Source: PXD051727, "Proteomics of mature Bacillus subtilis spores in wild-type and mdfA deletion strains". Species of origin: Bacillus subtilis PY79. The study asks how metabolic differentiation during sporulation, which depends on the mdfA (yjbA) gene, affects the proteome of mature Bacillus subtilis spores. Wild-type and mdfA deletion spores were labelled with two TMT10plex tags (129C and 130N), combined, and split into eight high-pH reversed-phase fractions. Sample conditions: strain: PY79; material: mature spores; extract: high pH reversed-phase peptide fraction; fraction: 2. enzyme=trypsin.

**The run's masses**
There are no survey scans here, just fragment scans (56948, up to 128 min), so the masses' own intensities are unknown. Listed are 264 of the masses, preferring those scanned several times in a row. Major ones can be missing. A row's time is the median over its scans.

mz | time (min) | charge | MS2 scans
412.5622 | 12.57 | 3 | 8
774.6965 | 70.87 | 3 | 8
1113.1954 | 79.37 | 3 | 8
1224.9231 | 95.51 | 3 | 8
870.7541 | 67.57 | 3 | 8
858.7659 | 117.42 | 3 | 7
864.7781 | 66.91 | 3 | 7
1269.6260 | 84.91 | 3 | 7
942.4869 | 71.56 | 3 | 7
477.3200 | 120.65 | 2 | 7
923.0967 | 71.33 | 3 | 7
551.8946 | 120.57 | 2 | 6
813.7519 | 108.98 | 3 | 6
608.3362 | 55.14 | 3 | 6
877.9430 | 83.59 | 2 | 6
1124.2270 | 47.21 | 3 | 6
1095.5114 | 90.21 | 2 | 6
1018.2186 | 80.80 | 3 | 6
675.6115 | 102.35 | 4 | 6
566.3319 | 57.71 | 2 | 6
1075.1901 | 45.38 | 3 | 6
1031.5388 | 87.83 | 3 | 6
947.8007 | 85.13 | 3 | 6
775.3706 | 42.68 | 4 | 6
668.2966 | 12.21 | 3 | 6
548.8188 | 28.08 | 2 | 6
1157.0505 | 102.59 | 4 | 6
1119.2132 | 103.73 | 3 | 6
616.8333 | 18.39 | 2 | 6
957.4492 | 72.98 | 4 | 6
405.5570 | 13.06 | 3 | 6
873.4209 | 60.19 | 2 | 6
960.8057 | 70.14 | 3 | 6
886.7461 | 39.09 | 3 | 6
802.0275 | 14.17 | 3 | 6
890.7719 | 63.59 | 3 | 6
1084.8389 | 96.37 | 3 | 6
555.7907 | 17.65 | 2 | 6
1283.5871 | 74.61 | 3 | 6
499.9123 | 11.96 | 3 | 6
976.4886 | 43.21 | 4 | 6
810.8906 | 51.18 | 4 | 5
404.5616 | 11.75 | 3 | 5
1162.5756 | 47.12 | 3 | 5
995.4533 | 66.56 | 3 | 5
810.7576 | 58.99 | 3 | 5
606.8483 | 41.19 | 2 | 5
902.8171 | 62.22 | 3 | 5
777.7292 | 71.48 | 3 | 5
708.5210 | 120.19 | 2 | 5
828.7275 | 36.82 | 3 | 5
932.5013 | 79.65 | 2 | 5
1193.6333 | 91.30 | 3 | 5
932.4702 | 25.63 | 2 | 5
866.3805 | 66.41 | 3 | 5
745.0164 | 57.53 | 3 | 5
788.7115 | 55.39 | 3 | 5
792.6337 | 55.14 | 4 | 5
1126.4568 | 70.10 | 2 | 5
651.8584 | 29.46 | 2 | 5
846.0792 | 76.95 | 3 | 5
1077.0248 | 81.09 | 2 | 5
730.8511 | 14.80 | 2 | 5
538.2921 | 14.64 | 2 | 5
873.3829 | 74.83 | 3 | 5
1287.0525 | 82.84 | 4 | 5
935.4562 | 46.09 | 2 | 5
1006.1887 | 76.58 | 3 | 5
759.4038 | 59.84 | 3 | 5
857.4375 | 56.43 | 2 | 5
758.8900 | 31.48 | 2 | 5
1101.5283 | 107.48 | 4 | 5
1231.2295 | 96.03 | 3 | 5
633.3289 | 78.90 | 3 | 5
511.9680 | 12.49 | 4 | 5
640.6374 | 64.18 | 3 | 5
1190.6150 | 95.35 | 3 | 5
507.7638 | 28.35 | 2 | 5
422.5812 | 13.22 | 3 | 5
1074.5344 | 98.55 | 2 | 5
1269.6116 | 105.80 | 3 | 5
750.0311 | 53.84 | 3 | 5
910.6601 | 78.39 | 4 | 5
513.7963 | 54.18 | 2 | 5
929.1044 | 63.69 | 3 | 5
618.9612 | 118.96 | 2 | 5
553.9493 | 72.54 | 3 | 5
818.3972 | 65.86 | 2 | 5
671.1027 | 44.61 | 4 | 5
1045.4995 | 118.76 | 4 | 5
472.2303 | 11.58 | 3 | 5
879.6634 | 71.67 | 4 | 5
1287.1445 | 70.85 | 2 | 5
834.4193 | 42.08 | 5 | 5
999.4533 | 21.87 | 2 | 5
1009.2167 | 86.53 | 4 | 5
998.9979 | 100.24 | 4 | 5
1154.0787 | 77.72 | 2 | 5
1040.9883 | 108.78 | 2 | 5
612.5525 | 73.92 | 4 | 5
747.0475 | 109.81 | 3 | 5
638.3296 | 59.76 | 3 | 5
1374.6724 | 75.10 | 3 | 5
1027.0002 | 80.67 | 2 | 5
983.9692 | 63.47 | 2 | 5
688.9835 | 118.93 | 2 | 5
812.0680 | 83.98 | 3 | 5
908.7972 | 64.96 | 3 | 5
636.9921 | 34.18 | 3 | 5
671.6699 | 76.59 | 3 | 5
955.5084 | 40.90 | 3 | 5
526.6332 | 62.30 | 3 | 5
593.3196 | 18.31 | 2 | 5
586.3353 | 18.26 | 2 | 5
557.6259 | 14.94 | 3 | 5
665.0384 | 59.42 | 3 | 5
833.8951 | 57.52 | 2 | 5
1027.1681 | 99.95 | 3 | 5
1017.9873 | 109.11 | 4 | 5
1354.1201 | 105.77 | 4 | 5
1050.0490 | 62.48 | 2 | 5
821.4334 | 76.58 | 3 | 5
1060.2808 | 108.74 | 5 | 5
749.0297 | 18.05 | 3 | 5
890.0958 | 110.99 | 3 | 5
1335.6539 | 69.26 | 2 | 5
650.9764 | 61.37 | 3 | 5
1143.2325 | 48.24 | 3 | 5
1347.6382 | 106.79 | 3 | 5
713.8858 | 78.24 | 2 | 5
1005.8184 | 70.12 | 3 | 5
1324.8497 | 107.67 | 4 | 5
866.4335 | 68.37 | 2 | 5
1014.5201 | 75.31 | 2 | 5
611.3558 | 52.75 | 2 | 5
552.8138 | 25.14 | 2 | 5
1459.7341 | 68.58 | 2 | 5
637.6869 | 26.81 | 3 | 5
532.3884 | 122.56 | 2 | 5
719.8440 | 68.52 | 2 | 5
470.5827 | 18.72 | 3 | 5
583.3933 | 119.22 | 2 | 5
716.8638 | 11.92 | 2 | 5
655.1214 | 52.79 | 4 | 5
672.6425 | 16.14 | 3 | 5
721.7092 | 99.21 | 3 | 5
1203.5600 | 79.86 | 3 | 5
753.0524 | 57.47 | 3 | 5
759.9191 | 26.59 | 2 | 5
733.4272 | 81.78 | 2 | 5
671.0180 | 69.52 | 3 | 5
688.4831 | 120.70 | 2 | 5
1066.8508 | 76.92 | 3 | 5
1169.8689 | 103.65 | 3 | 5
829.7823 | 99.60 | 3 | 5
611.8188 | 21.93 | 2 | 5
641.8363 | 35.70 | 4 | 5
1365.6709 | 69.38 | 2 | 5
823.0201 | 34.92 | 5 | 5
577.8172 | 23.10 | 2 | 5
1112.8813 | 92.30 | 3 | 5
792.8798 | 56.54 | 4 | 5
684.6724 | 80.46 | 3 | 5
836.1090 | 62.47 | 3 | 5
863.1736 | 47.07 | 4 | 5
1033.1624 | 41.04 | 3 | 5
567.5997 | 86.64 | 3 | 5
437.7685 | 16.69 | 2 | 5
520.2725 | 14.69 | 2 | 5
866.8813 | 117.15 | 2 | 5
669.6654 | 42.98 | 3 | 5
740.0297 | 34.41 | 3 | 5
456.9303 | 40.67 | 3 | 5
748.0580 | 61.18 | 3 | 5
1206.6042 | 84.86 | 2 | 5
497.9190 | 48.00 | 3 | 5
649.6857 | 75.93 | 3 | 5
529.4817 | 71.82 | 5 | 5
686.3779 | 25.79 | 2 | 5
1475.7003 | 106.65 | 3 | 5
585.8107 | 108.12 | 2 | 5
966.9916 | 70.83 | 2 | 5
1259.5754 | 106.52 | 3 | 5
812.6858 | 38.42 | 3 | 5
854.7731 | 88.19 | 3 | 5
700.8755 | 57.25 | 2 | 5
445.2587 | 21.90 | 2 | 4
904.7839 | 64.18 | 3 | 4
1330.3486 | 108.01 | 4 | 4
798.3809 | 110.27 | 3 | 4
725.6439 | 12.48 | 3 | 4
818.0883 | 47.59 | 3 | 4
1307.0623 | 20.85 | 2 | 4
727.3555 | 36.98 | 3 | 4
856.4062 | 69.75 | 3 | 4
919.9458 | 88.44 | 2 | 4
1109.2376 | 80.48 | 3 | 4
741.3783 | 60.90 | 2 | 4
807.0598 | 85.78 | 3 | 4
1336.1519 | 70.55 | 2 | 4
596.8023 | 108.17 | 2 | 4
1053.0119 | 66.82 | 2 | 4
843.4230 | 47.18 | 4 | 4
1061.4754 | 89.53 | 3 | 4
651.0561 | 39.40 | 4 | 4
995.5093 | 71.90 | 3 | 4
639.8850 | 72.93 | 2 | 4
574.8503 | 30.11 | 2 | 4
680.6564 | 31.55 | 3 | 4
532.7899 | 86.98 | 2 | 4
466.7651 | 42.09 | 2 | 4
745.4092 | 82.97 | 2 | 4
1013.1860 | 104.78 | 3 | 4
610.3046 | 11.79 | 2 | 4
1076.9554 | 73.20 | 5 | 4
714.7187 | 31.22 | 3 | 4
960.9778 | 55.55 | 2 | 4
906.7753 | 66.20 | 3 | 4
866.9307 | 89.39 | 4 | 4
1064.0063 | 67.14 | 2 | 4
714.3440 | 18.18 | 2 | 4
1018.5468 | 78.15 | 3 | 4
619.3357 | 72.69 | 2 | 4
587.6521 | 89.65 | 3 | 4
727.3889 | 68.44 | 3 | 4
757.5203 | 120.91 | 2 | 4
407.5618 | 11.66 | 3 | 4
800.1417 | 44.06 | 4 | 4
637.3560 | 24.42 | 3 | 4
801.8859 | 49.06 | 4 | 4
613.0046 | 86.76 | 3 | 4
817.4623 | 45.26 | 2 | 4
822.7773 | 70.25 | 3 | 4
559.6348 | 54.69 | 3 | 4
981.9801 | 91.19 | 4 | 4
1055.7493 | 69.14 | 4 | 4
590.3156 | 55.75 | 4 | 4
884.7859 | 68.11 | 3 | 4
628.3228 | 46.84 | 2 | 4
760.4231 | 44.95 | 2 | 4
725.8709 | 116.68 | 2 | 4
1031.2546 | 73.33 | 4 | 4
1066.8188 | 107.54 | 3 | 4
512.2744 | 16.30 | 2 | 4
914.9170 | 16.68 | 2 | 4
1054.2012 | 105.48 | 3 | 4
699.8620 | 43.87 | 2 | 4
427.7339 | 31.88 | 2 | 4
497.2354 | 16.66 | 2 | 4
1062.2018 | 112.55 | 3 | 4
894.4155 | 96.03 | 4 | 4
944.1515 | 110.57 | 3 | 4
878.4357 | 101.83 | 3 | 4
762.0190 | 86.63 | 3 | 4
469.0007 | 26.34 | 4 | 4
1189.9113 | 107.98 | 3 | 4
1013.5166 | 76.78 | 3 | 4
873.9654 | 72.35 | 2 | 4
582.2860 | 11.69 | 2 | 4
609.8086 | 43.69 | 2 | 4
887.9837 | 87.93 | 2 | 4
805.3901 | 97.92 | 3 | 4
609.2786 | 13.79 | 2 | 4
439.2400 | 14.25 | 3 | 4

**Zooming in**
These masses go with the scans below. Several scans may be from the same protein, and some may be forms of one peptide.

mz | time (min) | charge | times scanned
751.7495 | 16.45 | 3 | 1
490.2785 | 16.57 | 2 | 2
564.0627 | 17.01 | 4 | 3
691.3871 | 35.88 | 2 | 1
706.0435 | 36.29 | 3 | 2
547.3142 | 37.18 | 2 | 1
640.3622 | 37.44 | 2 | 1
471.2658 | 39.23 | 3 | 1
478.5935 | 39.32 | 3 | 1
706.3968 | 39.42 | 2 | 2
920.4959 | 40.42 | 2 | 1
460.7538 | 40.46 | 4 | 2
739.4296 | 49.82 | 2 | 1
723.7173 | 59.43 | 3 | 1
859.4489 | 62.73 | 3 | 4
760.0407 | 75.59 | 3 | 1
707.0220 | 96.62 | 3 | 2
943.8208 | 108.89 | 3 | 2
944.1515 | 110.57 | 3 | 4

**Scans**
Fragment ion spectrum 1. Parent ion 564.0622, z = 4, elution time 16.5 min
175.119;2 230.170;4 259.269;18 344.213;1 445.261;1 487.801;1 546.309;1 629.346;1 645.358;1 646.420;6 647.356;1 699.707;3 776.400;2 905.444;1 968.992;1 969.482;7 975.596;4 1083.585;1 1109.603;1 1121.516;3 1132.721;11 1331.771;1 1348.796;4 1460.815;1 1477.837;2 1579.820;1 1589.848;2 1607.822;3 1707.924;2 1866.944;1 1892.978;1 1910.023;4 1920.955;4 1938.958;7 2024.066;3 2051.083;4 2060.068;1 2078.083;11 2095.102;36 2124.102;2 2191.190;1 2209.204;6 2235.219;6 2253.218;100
ID: [TMT6plex]-NTTTEETDK[TMT6plex]EGGK[TMT6plex]R [confident]
Protein: Stage III sporulation protein AG (spoIIIAG, P49784)
Interpreted peaks:
y1+: 175.119
y4+: 646.420
y6+: 1132.721
y8+: 1348.796
y9+: 1477.837
y11+: 1707.924
y13+: 1910.023
b1+: 344.213
b2+: 445.261
b3+: 546.309
b4+: 647.356
b5+: 776.400
b6+: 905.444
b8+: 1121.516
b10+: 1607.822
y8-NH3+: 1331.771
y9-NH3+: 1460.815
y10-NH3+: 1589.848
b4-H2O+: 629.346
a10+: 1579.820
parent+: 2253.218
cleaved tag: 230.170

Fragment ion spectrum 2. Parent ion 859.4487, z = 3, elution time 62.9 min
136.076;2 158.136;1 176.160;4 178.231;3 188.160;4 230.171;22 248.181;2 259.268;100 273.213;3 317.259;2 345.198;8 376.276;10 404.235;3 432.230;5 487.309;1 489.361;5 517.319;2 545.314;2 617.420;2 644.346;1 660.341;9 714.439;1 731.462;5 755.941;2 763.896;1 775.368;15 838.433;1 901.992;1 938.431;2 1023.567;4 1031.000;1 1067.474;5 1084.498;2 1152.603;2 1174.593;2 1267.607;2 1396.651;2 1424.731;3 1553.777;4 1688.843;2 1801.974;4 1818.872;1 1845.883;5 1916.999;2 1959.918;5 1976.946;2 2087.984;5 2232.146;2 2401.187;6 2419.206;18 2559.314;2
ID: [TMT6plex]-DSIDDYEK[TMT6plex]EYENQLK[TMT6plex] [confident]
Protein: Stage III sporulation protein AG (spoIIIAG, P49784)
Interpreted peaks:
y1+: 376.276
y2+: 489.361
y3+: 617.420
y4+: 731.462
y6+: 1023.567
y7+: 1152.603
y10+: 1801.974
y11+: 1916.999
y14+: 2232.146
b1+: 345.198
b2+: 432.230
b3+: 545.314
b4+: 660.341
b5+: 775.368
b6+: 938.431
b7+: 1067.474
b8+: 1424.731
b9+: 1553.777
b11+: 1845.883
b12+: 1959.918
b13+: 2087.984
y4-NH3+: 714.439
a2+: 404.235
a3+: 517.319
Y immonium: 136.076
cleaved tag: 230.171

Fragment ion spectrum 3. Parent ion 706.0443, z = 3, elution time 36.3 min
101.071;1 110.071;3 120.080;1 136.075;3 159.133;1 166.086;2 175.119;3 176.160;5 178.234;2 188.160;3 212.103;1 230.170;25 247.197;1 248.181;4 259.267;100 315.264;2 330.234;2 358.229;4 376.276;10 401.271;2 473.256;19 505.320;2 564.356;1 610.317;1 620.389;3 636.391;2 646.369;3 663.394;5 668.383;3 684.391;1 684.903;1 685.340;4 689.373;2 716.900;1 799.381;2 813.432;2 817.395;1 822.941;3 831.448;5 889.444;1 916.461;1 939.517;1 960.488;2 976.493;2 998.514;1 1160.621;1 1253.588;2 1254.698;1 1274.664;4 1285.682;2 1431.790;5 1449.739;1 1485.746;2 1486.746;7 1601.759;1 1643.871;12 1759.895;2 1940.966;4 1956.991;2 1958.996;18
ID: [TMT6plex]-QDPDNK[TMT6plex]EYYEK[TMT6plex] [confident]
Protein: High-affinity zinc uptake system protein ZnuA (znuA, O34966)
Interpreted peaks:
y1+: 376.276
y2+: 505.320
y3+: 668.383
y4+: 831.448
y5+: 960.488
y7+: 1431.790
y9+: 1643.871
b1+: 358.229
b2+: 473.256
b4+: 685.340
b5+: 799.381
b7+: 1285.682
y4-H2O+: 813.432
a1+: 330.234
internal-PDNK[TMT6plex]: 684.391
internal-PDNK[TMT6plex]EY: 976.493
Q immonium: 101.071
Y immonium: 136.075
cleaved tag: 230.170

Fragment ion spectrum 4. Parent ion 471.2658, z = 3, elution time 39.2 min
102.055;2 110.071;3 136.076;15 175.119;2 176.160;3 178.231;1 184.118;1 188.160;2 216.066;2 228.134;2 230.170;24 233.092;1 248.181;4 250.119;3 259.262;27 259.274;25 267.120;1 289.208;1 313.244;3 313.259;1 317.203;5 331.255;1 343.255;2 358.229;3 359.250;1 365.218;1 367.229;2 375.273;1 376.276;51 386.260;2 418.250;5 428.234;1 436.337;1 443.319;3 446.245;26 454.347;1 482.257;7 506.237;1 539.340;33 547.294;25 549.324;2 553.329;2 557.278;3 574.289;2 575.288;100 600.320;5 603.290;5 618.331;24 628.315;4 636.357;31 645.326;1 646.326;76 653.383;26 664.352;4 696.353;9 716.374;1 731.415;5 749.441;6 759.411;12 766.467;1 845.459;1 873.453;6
ID: [TMT6plex]-SEEALNYK[TMT6plex] [confident]
Protein: Pyruvate kinase (pyk, P80885)
Interpreted peaks:
y1+: 376.276
y2+: 539.340
y3+: 653.383
y4+: 766.467
b1+: 317.203
b2+: 446.245
b3+: 575.288
b4+: 646.326
b5+: 759.411
b6+: 873.453
y1-NH3+: 359.250
y3-NH3+: 636.357
y4-NH3+: 749.441
b2-H2O+: 428.234
b3-H2O+: 557.278
b4-H2O+: 628.315
a1+: 289.208
a2+: 418.250
a3+: 547.294
a4+: 618.331
a5+: 731.415
a6+: 845.459
internal-LN: 228.134
E immonium: 102.055
Y immonium: 136.076
cleaved tag: 230.170

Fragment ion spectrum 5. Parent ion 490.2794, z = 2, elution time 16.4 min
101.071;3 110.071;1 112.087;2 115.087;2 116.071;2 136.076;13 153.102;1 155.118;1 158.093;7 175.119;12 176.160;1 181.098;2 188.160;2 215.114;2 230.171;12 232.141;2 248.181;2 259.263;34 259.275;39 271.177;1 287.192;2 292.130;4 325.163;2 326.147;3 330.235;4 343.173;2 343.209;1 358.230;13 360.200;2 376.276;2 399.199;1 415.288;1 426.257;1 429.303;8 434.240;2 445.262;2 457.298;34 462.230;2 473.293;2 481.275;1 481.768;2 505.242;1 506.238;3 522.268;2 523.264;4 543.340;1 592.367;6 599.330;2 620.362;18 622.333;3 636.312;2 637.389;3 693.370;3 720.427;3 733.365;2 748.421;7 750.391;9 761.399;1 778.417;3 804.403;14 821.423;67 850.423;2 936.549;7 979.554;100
ID: [TMT6plex]-GAVYQGR [confident]
Protein: Pyruvate kinase (pyk, P80885)
Interpreted peaks:
y1+: 175.119
y2+: 232.141
y3+: 360.200
y4+: 523.264
y5+: 622.333
y6+: 693.370
b1+: 287.192
b2+: 358.230
b3+: 457.298
b4+: 620.362
b5+: 748.421
y1-NH3+: 158.093
y2-NH3+: 215.114
y3-NH3+: 343.173
y4-NH3+: 506.238
a2+: 330.235
a3+: 429.303
a4+: 592.367
a5+: 720.427
parent-H2O++: 481.275
parent-NH3++: 481.768
parent+: 979.554
Q immonium: 101.071
R-NH3 immonium: 112.087
Y immonium: 136.076
cleaved tag: 230.171

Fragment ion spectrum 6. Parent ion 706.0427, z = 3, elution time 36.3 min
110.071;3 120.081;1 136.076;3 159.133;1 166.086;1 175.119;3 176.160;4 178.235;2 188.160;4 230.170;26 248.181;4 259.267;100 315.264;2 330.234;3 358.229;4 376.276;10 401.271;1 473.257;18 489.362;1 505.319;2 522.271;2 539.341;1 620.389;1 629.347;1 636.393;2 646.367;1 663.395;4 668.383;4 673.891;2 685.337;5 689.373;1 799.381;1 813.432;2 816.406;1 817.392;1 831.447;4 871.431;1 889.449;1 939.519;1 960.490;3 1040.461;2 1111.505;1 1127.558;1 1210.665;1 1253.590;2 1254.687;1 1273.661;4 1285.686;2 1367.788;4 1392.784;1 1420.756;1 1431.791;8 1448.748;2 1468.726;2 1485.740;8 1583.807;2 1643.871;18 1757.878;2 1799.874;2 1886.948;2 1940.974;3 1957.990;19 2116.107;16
Same precursor as scan 3 and at about the same time. Shared peaks include that scan's b7+, y1+, y2+, y3+, y4+, y5+, y7+ and y9+.
ID: [TMT6plex]-QDPDNK[TMT6plex]EYYEK[TMT6plex] [confident]
Protein: High-affinity zinc uptake system protein ZnuA (znuA, O34966)
Interpreted peaks:
y1+: 376.276
y2+: 505.319
y3+: 668.383
y4+: 831.447
y5+: 960.490
y7+: 1431.791
y9+: 1643.871
b1+: 358.229
b2+: 473.257
b4+: 685.337
b5+: 799.381
b7+: 1285.686
b8+: 1448.748
y4-H2O+: 813.432
y10-NH3++: 871.431
a1+: 330.234
a8+: 1420.756
parent+: 2116.107
Y immonium: 136.076
cleaved tag: 230.170

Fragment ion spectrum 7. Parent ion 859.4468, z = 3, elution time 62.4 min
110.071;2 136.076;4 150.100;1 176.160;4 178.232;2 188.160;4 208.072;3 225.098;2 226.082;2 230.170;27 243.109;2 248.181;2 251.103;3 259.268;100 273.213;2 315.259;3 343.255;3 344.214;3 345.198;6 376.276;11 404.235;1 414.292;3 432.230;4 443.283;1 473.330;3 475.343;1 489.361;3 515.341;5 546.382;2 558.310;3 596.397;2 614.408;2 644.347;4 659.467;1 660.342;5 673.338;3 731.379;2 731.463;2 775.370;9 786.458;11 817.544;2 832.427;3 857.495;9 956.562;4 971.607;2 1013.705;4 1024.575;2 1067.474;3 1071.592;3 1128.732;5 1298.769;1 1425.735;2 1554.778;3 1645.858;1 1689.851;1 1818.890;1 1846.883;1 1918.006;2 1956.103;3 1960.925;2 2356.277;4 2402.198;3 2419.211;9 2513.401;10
Same precursor as scan 2. Shared peaks include that scan's b1+, b2+, b4+, b5+, b7+, y1+, y2+ and y4+.
ID: [TMT6plex]-DSIDDYEK[TMT6plex]EYENQLK[TMT6plex] [probable]
Protein: Stage III sporulation protein AG (spoIIIAG, P49784)
Interpreted peaks:
y1+: 376.276
y2+: 489.361
y4+: 731.463
b1+: 345.198
b2+: 432.230
b4+: 660.342
b5+: 775.370
b7+: 1067.474
a2+: 404.235
Y immonium: 136.076
cleaved tag: 230.170

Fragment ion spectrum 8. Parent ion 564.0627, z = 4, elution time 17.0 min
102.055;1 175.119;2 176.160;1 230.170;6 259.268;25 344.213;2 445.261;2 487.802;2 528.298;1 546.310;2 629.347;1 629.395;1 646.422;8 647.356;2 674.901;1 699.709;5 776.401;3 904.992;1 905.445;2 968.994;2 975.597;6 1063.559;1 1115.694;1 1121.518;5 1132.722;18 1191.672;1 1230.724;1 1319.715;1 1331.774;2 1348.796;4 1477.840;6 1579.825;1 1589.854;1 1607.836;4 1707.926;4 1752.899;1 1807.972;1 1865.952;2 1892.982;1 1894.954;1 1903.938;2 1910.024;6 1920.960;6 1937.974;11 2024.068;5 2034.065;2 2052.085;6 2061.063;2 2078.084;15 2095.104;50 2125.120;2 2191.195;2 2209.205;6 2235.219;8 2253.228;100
The same precursor as scan 1. The peaks in common include scan 1's b8+, y1+, y4+, y6+, y8+, y9+, y11+ and y13+.
ID: [TMT6plex]-NTTTEETDK[TMT6plex]EGGK[TMT6plex]R [confident]
Protein: Stage III sporulation protein AG (spoIIIAG, P49784)
Interpreted peaks:
y1+: 175.119
y4+: 646.422
y6+: 1132.722
y8+: 1348.796
y8++: 674.901
y9+: 1477.840
y11+: 1707.926
y12++: 904.992
y13+: 1910.024
b1+: 344.213
b2+: 445.261
b3+: 546.310
b4+: 647.356
b5+: 776.401
b6+: 905.445
b8+: 1121.518
y4-NH3+: 629.395
y6-NH3+: 1115.694
y7-NH3+: 1230.724
y8-NH3+: 1331.774
y10-NH3+: 1589.854
b3-H2O+: 528.298
b4-H2O+: 629.347
parent+: 2253.228
E immonium: 102.055
cleaved tag: 230.170

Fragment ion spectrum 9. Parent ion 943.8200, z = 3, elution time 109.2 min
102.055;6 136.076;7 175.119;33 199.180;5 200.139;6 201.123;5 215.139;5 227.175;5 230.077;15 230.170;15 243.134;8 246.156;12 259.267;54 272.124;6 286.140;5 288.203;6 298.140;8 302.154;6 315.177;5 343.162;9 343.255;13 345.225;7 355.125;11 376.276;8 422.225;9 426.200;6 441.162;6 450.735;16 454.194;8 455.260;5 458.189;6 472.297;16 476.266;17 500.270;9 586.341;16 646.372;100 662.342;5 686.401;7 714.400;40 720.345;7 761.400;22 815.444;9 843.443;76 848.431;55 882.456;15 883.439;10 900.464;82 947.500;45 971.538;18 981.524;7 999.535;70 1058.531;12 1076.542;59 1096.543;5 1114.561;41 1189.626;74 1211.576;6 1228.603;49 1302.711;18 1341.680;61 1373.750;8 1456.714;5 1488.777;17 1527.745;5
ID: [TMT6plex]-IENQEGVDNIDAILEVSDGLMVAR [confident]
Protein: Pyruvate kinase (pyk, P80885)
Interpreted peaks:
y1+: 175.119
y2+: 246.156
y3+: 345.225
y4+: 476.266
y6+: 646.372
y7+: 761.400
y8+: 848.431
y9+: 947.500
y10+: 1076.542
y11+: 1189.626
y12+: 1302.711
y13+: 1373.750
y14+: 1488.777
y20++: 1058.531
b1+: 343.255
b2+: 472.297
b3+: 586.341
b4+: 714.400
b5+: 843.443
b6+: 900.464
b7+: 999.535
b8+: 1114.561
b9+: 1228.603
b10+: 1341.680
b11+: 1456.714
b12+: 1527.745
y6-NH3++: 315.177
b6-H2O+: 882.456
b6-NH3+: 883.439
b7-H2O+: 981.524
b8-H2O+: 1096.543
b9-NH3+: 1211.576
a4+: 686.401
a5+: 815.444
a7+: 971.538
internal-IL-CO: 199.180
internal-LE-CO: 215.139
internal-IL: 227.175
internal-DN: 230.077
internal-LE: 243.134
internal-GVD: 272.124
internal-EGV: 286.140
internal-GLM: 302.154
internal-DNI: 343.162
internal-DNID: 458.189
E immonium: 102.055
cleaved tag: 230.170

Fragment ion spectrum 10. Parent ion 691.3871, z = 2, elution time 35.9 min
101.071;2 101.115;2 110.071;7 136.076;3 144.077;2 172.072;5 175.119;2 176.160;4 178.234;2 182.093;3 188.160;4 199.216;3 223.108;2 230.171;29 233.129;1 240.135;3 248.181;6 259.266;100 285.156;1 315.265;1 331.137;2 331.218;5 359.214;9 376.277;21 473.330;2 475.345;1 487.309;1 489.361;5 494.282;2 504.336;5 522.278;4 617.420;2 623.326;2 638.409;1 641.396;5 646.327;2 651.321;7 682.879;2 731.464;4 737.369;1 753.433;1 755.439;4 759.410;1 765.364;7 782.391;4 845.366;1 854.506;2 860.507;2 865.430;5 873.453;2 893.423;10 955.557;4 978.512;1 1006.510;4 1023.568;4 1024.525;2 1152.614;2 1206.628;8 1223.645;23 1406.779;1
Against scan 7, the neutral mass is about 1194.56 Da lighter. Shared peaks include that scan's y1+, y2+ and y4+.
ID: [TMT6plex]-EYENQLK[TMT6plex] [confident]
Protein: Stage III sporulation protein AG (spoIIIAG, P49784)
Interpreted peaks:
y1+: 376.277
y2+: 489.361
y3+: 617.420
y4+: 731.464
y5+: 860.507
y6+: 1023.568
b1+: 359.214
b2+: 522.278
b3+: 651.321
b4+: 765.364
b5+: 893.423
b6+: 1006.510
a1+: 331.218
a2+: 494.282
a3+: 623.326
a4+: 737.369
a5+: 865.430
a6+: 978.512
parent-NH3++: 682.879
Q immonium: 101.071
Y immonium: 136.076
cleaved tag: 230.171

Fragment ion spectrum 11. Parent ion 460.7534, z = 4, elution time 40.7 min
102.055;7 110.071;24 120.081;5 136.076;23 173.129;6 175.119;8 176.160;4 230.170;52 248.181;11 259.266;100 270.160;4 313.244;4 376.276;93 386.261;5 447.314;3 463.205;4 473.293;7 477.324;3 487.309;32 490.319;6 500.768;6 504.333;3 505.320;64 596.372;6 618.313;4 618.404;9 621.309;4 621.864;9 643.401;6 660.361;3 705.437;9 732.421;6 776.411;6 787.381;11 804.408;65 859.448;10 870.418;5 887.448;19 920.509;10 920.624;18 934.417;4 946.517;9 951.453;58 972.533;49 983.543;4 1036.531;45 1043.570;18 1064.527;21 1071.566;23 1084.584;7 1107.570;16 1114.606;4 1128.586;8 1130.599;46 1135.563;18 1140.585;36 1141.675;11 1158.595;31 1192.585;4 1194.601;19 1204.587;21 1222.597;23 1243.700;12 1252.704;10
ID: [TMT6plex]-STDRDM[Oxidation]IASLEK[TMT6plex] [confident]
Protein: Pyruvate kinase (pyk, P80885)
Interpreted peaks:
y1+: 376.276
y2+: 505.320
y3+: 618.404
y4+: 705.437
b5+: 804.408
b7+: 1064.527
b8+: 1135.563
b9+: 1222.597
y2-H2O+: 487.309
b5-NH3+: 787.381
b6-CH4SO+: 887.448
b6-NH3+: 934.417
b8-CH4SO+: 1071.566
b9-CH4SO+: 1158.595
b9-H2O+: 1204.587
a5+: 776.411
a7+: 1036.531
a8+: 1107.570
a9+: 1194.601
E immonium: 102.055
cleaved tag: 230.170

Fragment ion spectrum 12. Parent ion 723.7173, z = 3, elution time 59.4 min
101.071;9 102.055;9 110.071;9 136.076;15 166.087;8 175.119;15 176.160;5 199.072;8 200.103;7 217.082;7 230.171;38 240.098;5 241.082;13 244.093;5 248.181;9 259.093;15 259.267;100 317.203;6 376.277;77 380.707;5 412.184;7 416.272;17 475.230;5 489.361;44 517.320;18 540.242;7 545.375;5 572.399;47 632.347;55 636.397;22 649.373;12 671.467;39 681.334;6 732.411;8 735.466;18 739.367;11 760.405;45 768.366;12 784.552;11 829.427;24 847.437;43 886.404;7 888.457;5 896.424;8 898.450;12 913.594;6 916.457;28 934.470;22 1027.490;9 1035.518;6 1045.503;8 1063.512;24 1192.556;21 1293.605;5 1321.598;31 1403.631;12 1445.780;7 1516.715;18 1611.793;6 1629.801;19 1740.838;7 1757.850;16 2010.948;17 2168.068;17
ID: [TMT6plex]-SVTDQSSEEEIVM[Oxidation]IK[TMT6plex] [confident]
Protein: Stage III sporulation protein AG (spoIIIAG, P49784)
Interpreted peaks:
y1+: 376.277
y2+: 489.361
y3+: 636.397
y4+: 735.466
b1+: 317.203
b2+: 416.272
b3+: 517.320
b4+: 632.347
b5+: 760.405
b6+: 847.437
b7+: 934.470
b8+: 1063.512
b9+: 1192.556
b10+: 1321.598
y3-CH4SO+: 572.399
y4-CH4SO+: 671.467
y5-CH4SO+: 784.552
y6-CH4SO+: 913.594
b6-H2O+: 829.427
b7-H2O+: 916.457
b8-H2O+: 1045.503
b12-NH3+: 1516.715
a5+: 732.411
a8+: 1035.518
a10+: 1293.605
internal-TD-H2O: 199.072
internal-TD: 217.082
internal-EE-H2O: 241.082
internal-DQ: 244.093
internal-EE: 259.093
Q immonium: 101.071
E immonium: 102.055
cleaved tag: 230.171

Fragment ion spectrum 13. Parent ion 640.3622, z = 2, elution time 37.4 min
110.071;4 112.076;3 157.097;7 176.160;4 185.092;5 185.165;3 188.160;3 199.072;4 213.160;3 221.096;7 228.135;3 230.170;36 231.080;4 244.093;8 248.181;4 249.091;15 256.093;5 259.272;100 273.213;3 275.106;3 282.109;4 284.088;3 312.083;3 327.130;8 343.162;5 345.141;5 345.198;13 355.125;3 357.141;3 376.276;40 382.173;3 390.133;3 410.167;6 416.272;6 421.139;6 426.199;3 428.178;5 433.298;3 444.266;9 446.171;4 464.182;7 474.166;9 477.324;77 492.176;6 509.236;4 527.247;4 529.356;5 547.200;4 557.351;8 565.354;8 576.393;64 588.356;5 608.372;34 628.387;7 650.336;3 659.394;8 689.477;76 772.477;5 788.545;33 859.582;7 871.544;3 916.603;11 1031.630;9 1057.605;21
ID: M[Oxidation]TDGAVLVTK[TMT6plex] [confident]
Protein: Pyruvate kinase (pyk, P80885)
Interpreted peaks:
y1+: 376.276
y2+: 477.324
y3+: 576.393
y4+: 689.477
y5+: 788.545
y6+: 859.582
y7+: 916.603
y8+: 1031.630
b2+: 249.091
b4+: 421.139
b5+: 492.176
b2-CH4SO+: 185.092
b2-H2O+: 231.080
b4-CH4SO+: 357.141
b5-CH4SO+: 428.178
b5-H2O+: 474.166
b6-CH4SO+: 527.247
a2+: 221.096
a5+: 464.182
internal-VL-CO: 185.165
internal-VL: 213.160
internal-GAV: 228.135
internal-DGA: 244.093
internal-DGAV: 343.162
internal-TDGA: 345.141
cleaved tag: 230.170

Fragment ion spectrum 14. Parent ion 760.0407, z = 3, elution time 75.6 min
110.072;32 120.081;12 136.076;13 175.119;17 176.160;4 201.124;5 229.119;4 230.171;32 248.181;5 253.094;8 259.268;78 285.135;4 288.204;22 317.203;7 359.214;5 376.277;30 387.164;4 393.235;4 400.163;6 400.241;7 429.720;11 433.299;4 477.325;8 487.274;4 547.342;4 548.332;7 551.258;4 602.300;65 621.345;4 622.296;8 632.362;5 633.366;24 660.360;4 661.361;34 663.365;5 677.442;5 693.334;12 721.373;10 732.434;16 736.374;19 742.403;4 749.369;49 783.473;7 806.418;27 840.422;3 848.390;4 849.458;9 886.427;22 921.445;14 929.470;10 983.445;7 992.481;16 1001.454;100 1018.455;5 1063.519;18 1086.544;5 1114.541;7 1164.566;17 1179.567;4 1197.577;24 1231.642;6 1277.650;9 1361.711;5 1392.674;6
ID: [TMT6plex]-EQDFHDLTAADLAAFGGDR [probable]
Protein: Uncharacterized N-acetyltransferase YitH (yitH, O06743)
Interpreted peaks:
y1+: 175.119
y5+: 551.258
y6+: 622.296
y7+: 693.334
y8+: 806.418
y9+: 921.445
y10+: 992.481
y11+: 1063.519
y12+: 1164.566
y13+: 1277.650
y14+: 1392.674
b1+: 359.214
b2+: 487.274
b3+: 602.300
b4+: 749.369
b5+: 886.427
b6+: 1001.454
b7+: 1114.541
y4-NH3+: 387.164
b6-H2O+: 983.445
b8-H2O+: 1197.577
a4+: 721.373
a7+: 1086.544
internal-DL-CO: 201.124
internal-DL: 229.119
internal-HD: 253.094
internal-FH: 285.135
internal-DFH: 400.163
H immonium: 110.072
F immonium: 120.081
cleaved tag: 230.171

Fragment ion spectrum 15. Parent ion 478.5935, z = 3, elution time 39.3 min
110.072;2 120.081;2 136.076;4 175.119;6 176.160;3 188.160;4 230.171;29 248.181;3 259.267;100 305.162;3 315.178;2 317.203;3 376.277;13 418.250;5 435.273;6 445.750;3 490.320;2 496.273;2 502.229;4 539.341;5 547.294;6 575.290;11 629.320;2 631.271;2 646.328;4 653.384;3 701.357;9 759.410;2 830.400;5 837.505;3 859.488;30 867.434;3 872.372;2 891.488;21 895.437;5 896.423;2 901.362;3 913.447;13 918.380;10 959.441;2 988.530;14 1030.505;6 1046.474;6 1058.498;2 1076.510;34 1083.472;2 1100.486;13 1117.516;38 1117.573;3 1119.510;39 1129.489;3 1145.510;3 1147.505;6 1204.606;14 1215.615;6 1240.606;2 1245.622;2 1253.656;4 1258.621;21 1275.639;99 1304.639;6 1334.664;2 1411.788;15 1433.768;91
ID: unidentified

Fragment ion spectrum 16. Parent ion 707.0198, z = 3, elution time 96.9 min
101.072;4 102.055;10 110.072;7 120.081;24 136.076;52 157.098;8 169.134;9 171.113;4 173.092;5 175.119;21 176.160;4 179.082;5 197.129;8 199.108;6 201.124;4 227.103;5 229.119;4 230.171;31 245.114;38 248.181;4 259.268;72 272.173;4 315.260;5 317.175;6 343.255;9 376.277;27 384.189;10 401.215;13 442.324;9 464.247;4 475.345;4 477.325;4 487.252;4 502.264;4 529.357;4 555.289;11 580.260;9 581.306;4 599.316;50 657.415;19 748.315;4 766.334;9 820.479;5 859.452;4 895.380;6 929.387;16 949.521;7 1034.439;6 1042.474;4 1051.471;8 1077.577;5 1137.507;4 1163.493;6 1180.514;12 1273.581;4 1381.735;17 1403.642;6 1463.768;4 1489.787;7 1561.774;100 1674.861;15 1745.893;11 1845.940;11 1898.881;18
ID: [TMT6plex]-IVSQYEQIYADLAEPE with a sodium ion in place of a proton (+21.982 Da) (unlocalised) [probable]
Protein: N-acetyl-alpha-D-glucosaminyl L-malate synthase (bshA, P42982)
Interpreted peaks:
y2+: 245.114
y8+: 929.387
y9+: 1042.474
b1+: 343.255
b2+: 442.324
b3+: 529.357
b4+: 657.415
b5+: 820.479
b6+: 949.521
b7+: 1077.577
b11+: 1561.774
b12+: 1674.861
b13+: 1745.893
y2-H2O+: 227.103
y7-H2O+: 748.315
a1+: 315.260
Q immonium: 101.072
E immonium: 102.055
Y immonium: 136.076
cleaved tag: 230.171

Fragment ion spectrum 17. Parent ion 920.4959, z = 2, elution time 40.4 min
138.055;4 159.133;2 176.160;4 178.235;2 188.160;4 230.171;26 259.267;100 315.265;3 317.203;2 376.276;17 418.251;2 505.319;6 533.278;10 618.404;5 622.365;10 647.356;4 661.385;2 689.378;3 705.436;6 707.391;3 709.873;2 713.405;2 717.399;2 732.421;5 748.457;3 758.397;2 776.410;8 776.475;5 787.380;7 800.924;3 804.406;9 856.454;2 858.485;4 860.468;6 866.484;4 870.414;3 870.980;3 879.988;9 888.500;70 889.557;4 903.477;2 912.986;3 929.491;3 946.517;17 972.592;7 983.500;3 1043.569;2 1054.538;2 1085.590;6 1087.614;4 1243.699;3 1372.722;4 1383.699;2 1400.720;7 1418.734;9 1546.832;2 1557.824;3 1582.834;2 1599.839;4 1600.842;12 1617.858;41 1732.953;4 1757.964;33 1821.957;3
The same neutral mass as scan 11, in a different charge state and at about the same time. The peaks in common include that scan's b5+, y1+, y2+, y3+ and y4+.
ID: [TMT6plex]-STDRDM[Oxidation]IASLEK[TMT6plex] [probable]
Protein: Pyruvate kinase (pyk, P80885)
Interpreted peaks:
y1+: 376.276
y2+: 505.319
y3+: 618.404
y4+: 705.436
y5+: 776.475
y6+: 889.557
b1+: 317.203
b2+: 418.251
b3+: 533.278
b4+: 689.378
b5+: 804.406
y7-CH4SO+: 972.592
y8-CH4SO+: 1087.614
b5-NH3+: 787.380
b11-CH4SO+: 1400.720
a4+: 661.385
a5+: 776.410
parent-CH4SO++: 888.500
cleaved tag: 230.171

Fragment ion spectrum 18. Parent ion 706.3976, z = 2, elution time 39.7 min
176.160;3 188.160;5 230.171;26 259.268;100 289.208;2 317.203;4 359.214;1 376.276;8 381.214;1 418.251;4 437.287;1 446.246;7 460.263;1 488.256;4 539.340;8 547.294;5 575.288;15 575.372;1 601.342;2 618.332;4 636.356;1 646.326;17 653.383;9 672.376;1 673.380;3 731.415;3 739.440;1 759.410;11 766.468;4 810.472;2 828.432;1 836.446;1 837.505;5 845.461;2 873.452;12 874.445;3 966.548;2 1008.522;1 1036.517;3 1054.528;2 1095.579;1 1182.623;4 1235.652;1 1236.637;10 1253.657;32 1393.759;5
Same neutral mass as scan 4, in a different charge state and at about the same time. The peaks in common include scan 4's b3+, b4+, b5+, b6+, y1+, y2+, y3+ and y4+.
ID: [TMT6plex]-SEEALNYK[TMT6plex] [confident]
Protein: Pyruvate kinase (pyk, P80885)
Interpreted peaks:
y1+: 376.276
y2+: 539.340
y3+: 653.383
y4+: 766.468
y5+: 837.505
y6+: 966.548
b1+: 317.203
b2+: 446.246
b3+: 575.288
b4+: 646.326
b5+: 759.410
b6+: 873.452
b7+: 1036.517
y3-NH3+: 636.356
a1+: 289.208
a2+: 418.251
a3+: 547.294
a4+: 618.332
a5+: 731.415
a6+: 845.461
a7+: 1008.522
cleaved tag: 230.171

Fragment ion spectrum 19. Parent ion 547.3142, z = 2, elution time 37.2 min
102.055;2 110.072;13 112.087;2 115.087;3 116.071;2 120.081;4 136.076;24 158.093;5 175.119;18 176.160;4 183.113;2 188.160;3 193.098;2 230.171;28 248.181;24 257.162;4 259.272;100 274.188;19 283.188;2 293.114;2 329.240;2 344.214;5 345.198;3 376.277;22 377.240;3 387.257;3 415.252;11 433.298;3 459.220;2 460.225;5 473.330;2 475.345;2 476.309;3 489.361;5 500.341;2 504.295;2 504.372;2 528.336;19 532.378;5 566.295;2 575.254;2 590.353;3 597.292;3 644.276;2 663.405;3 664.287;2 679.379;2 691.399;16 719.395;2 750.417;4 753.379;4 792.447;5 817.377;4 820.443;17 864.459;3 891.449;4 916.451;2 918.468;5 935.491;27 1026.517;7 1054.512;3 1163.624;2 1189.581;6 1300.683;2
ID: [TMT6plex]-NALYEVR [confident]
Protein: Signal transduction histidine-protein kinase/phosphatase DegS (degS, P13799)
Interpreted peaks:
y1+: 175.119
y2+: 274.188
y4+: 566.295
y5+: 679.379
y6+: 750.417
b1+: 344.214
b2+: 415.252
b3+: 528.336
b4+: 691.399
b5+: 820.443
y1-NH3+: 158.093
y2-NH3+: 257.162
a2+: 387.257
a3+: 500.341
a4+: 663.405
a5+: 792.447
E immonium: 102.055
R-NH3 immonium: 112.087
Y immonium: 136.076
cleaved tag: 230.171

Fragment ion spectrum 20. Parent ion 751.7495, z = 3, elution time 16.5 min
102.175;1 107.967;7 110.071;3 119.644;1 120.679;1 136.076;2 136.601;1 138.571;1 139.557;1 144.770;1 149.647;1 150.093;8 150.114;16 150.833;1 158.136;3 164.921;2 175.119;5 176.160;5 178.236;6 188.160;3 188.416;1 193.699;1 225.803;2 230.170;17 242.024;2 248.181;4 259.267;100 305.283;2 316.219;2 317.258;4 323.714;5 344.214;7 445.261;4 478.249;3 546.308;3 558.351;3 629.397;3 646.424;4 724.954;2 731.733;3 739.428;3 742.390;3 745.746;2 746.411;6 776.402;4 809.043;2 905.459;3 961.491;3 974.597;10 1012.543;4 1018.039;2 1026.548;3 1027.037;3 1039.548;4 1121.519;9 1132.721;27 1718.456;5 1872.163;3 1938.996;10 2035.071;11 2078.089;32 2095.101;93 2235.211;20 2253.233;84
The same neutral mass as scan 8, at another charge. Recurring here: scan 8's b1+, b2+, b3+, b5+, b8+, y1+, y4+ and y6+.
ID: [TMT6plex]-NTTTEETDK[TMT6plex]EGGK[TMT6plex]R [probable]
Protein: Stage III sporulation protein AG (spoIIIAG, P49784)
Interpreted peaks:
y1+: 175.119
y4+: 646.424
y4++: 323.714
y6+: 1132.721
y9++: 739.428
b1+: 344.214
b2+: 445.261
b3+: 546.308
b5+: 776.402
b8+: 1121.519
y4-NH3+: 629.397
y6-NH3++: 558.351
a1+: 316.219
parent-H2O+++: 745.746
parent+: 2253.233
cleaved tag: 230.170

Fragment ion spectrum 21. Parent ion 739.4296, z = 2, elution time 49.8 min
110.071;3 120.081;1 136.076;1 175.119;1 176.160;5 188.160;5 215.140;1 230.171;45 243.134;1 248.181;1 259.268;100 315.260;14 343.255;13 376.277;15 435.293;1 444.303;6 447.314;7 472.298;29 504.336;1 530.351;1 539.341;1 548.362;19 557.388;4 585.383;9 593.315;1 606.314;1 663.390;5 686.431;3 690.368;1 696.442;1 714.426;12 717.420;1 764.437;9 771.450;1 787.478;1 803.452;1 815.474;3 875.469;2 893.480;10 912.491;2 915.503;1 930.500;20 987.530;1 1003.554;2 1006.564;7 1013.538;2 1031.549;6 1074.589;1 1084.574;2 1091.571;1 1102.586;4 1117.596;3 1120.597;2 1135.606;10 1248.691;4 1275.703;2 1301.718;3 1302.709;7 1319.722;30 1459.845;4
ID: [TMT6plex]-IEIETDTAK[TMT6plex] [confident]
Protein: Putative lipid kinase BmrU (bmrU, P39074)
Interpreted peaks:
y1+: 376.277
y2+: 447.314
y3+: 548.362
y4+: 663.390
y5+: 764.437
y6+: 893.480
y7+: 1006.564
y8+: 1135.606
b1+: 343.255
b2+: 472.298
b3+: 585.383
b4+: 714.426
b5+: 815.474
b6+: 930.500
b7+: 1031.549
b8+: 1102.586
y3-H2O+: 530.351
y6-H2O+: 875.469
y8-H2O+: 1117.596
b6-H2O+: 912.491
b7-H2O+: 1013.538
b8-H2O+: 1084.574
a1+: 315.260
a2+: 444.303
a3+: 557.388
a4+: 686.431
a5+: 787.478
a7+: 1003.554
a8+: 1074.589
internal-EI-CO: 215.140
internal-EI: 243.134
cleaved tag: 230.171

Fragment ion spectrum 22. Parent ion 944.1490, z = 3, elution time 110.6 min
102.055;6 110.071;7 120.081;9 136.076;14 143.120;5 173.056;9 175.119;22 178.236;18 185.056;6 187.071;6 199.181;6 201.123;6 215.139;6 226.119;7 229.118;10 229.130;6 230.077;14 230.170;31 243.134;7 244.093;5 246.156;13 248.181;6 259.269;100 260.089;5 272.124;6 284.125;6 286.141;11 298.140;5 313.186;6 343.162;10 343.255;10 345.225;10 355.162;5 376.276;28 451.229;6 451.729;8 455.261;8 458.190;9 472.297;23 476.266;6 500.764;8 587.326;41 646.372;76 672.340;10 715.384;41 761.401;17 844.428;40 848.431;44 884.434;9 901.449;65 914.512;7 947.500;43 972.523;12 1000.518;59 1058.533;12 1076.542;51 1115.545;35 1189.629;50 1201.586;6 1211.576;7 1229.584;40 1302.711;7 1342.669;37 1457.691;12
Relative to scan 9, this peptide measures about 0.99 Da heavier. Shared peaks include scan 9's y6+, y7+, y8+, y9+, y10+, y11+, y12+ and y20++. Shifted by that mass: that scan's b3+ to 587.326, b4+ to 715.384, b5+ to 844.428, b6+ to 901.449, b7+ to 1000.518.
ID: [TMT6plex]-IEN[Deamidated]QEGVDNIDAILEVSDGLMVAR [confident]
Protein: Pyruvate kinase (pyk, P80885)
Interpreted peaks:
y1+: 175.119
y2+: 246.156
y3+: 345.225
y4+: 476.266
y6+: 646.372
y7+: 761.401
y8+: 848.431
y9+: 947.500
y10+: 1076.542
y11+: 1189.629
y12+: 1302.711
y20++: 1058.533
b1+: 343.255
b2+: 472.297
b3+: 587.326
b4+: 715.384
b5+: 844.428
b6+: 901.449
b7+: 1000.518
b8+: 1115.545
b9+: 1229.584
b10+: 1342.669
b11+: 1457.691
y2-NH3+: 229.130
b9-H2O+: 1211.576
a7+: 972.523
a9+: 1201.586
internal-DG: 173.056
internal-EG: 187.071
internal-ID-CO: 201.123
internal-LE-CO: 215.139
internal-ID: 229.118
internal-DN: 230.077
internal-LE: 243.134
internal-N[Deamidated]Q: 244.093
internal-SDG: 260.089
internal-GVD: 272.124
internal-EGV: 286.141
internal-DNI: 343.162
internal-DNID: 458.190
E immonium: 102.055
cleaved tag: 230.170

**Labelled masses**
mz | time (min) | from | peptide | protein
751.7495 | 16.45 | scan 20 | [TMT6plex]-NTTTEETDK[TMT6plex]EGGK[TMT6plex]R | spoIIIAG
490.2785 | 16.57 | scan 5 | [TMT6plex]-GAVYQGR | pyk
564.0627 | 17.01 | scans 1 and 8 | [TMT6plex]-NTTTEETDK[TMT6plex]EGGK[TMT6plex]R | spoIIIAG
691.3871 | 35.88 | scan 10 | [TMT6plex]-EYENQLK[TMT6plex] | spoIIIAG
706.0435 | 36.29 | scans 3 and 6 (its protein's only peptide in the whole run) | [TMT6plex]-QDPDNK[TMT6plex]EYYEK[TMT6plex] | znuA (rests on one peptide)
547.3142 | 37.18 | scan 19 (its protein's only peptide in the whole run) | [TMT6plex]-NALYEVR | degS (rests on one peptide)
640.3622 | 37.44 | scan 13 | M[Oxidation]TDGAVLVTK[TMT6plex] | pyk
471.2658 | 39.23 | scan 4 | [TMT6plex]-SEEALNYK[TMT6plex] | pyk
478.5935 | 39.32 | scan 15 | unknown | -
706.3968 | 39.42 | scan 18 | [TMT6plex]-SEEALNYK[TMT6plex] | pyk
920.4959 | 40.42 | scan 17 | [TMT6plex]-STDRDM[Oxidation]IASLEK[TMT6plex] | pyk
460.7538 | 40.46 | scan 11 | [TMT6plex]-STDRDM[Oxidation]IASLEK[TMT6plex] | pyk
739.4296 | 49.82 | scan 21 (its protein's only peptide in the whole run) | [TMT6plex]-IEIETDTAK[TMT6plex] | bmrU (rests on one peptide)
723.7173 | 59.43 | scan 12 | [TMT6plex]-SVTDQSSEEEIVM[Oxidation]IK[TMT6plex] | spoIIIAG
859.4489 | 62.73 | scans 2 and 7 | [TMT6plex]-DSIDDYEK[TMT6plex]EYENQLK[TMT6plex] | spoIIIAG
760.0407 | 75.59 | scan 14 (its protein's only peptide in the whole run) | [TMT6plex]-EQDFHDLTAADLAAFGGDR | yitH (rests on one peptide)
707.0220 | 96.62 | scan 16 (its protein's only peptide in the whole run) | [TMT6plex]-IVSQYEQIYADLAEPE plus a sodium ion in place of a proton (+21.982 Da), site not determined | bshA (rests on one peptide)
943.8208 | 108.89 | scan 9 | [TMT6plex]-IENQEGVDNIDAILEVSDGLMVAR | pyk
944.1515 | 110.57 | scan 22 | [TMT6plex]-IEN[Deamidated]QEGVDNIDAILEVSDGLMVAR | pyk

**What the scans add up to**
- Scans 1, 2, 7, 8, 10, 12 and 20: 4 peptides of Stage III sporulation protein AG (spoIIIAG, P49784). These scans cover residues 91-105 and 139-167 of its 229 residues.
- Scans 4, 5, 9, 11, 13, 17, 18 and 22: 5 peptides of Pyruvate kinase (pyk, P80885). These scans cover residues 221-244, 335-342, 504-525 and 575-581 of its 585 residues.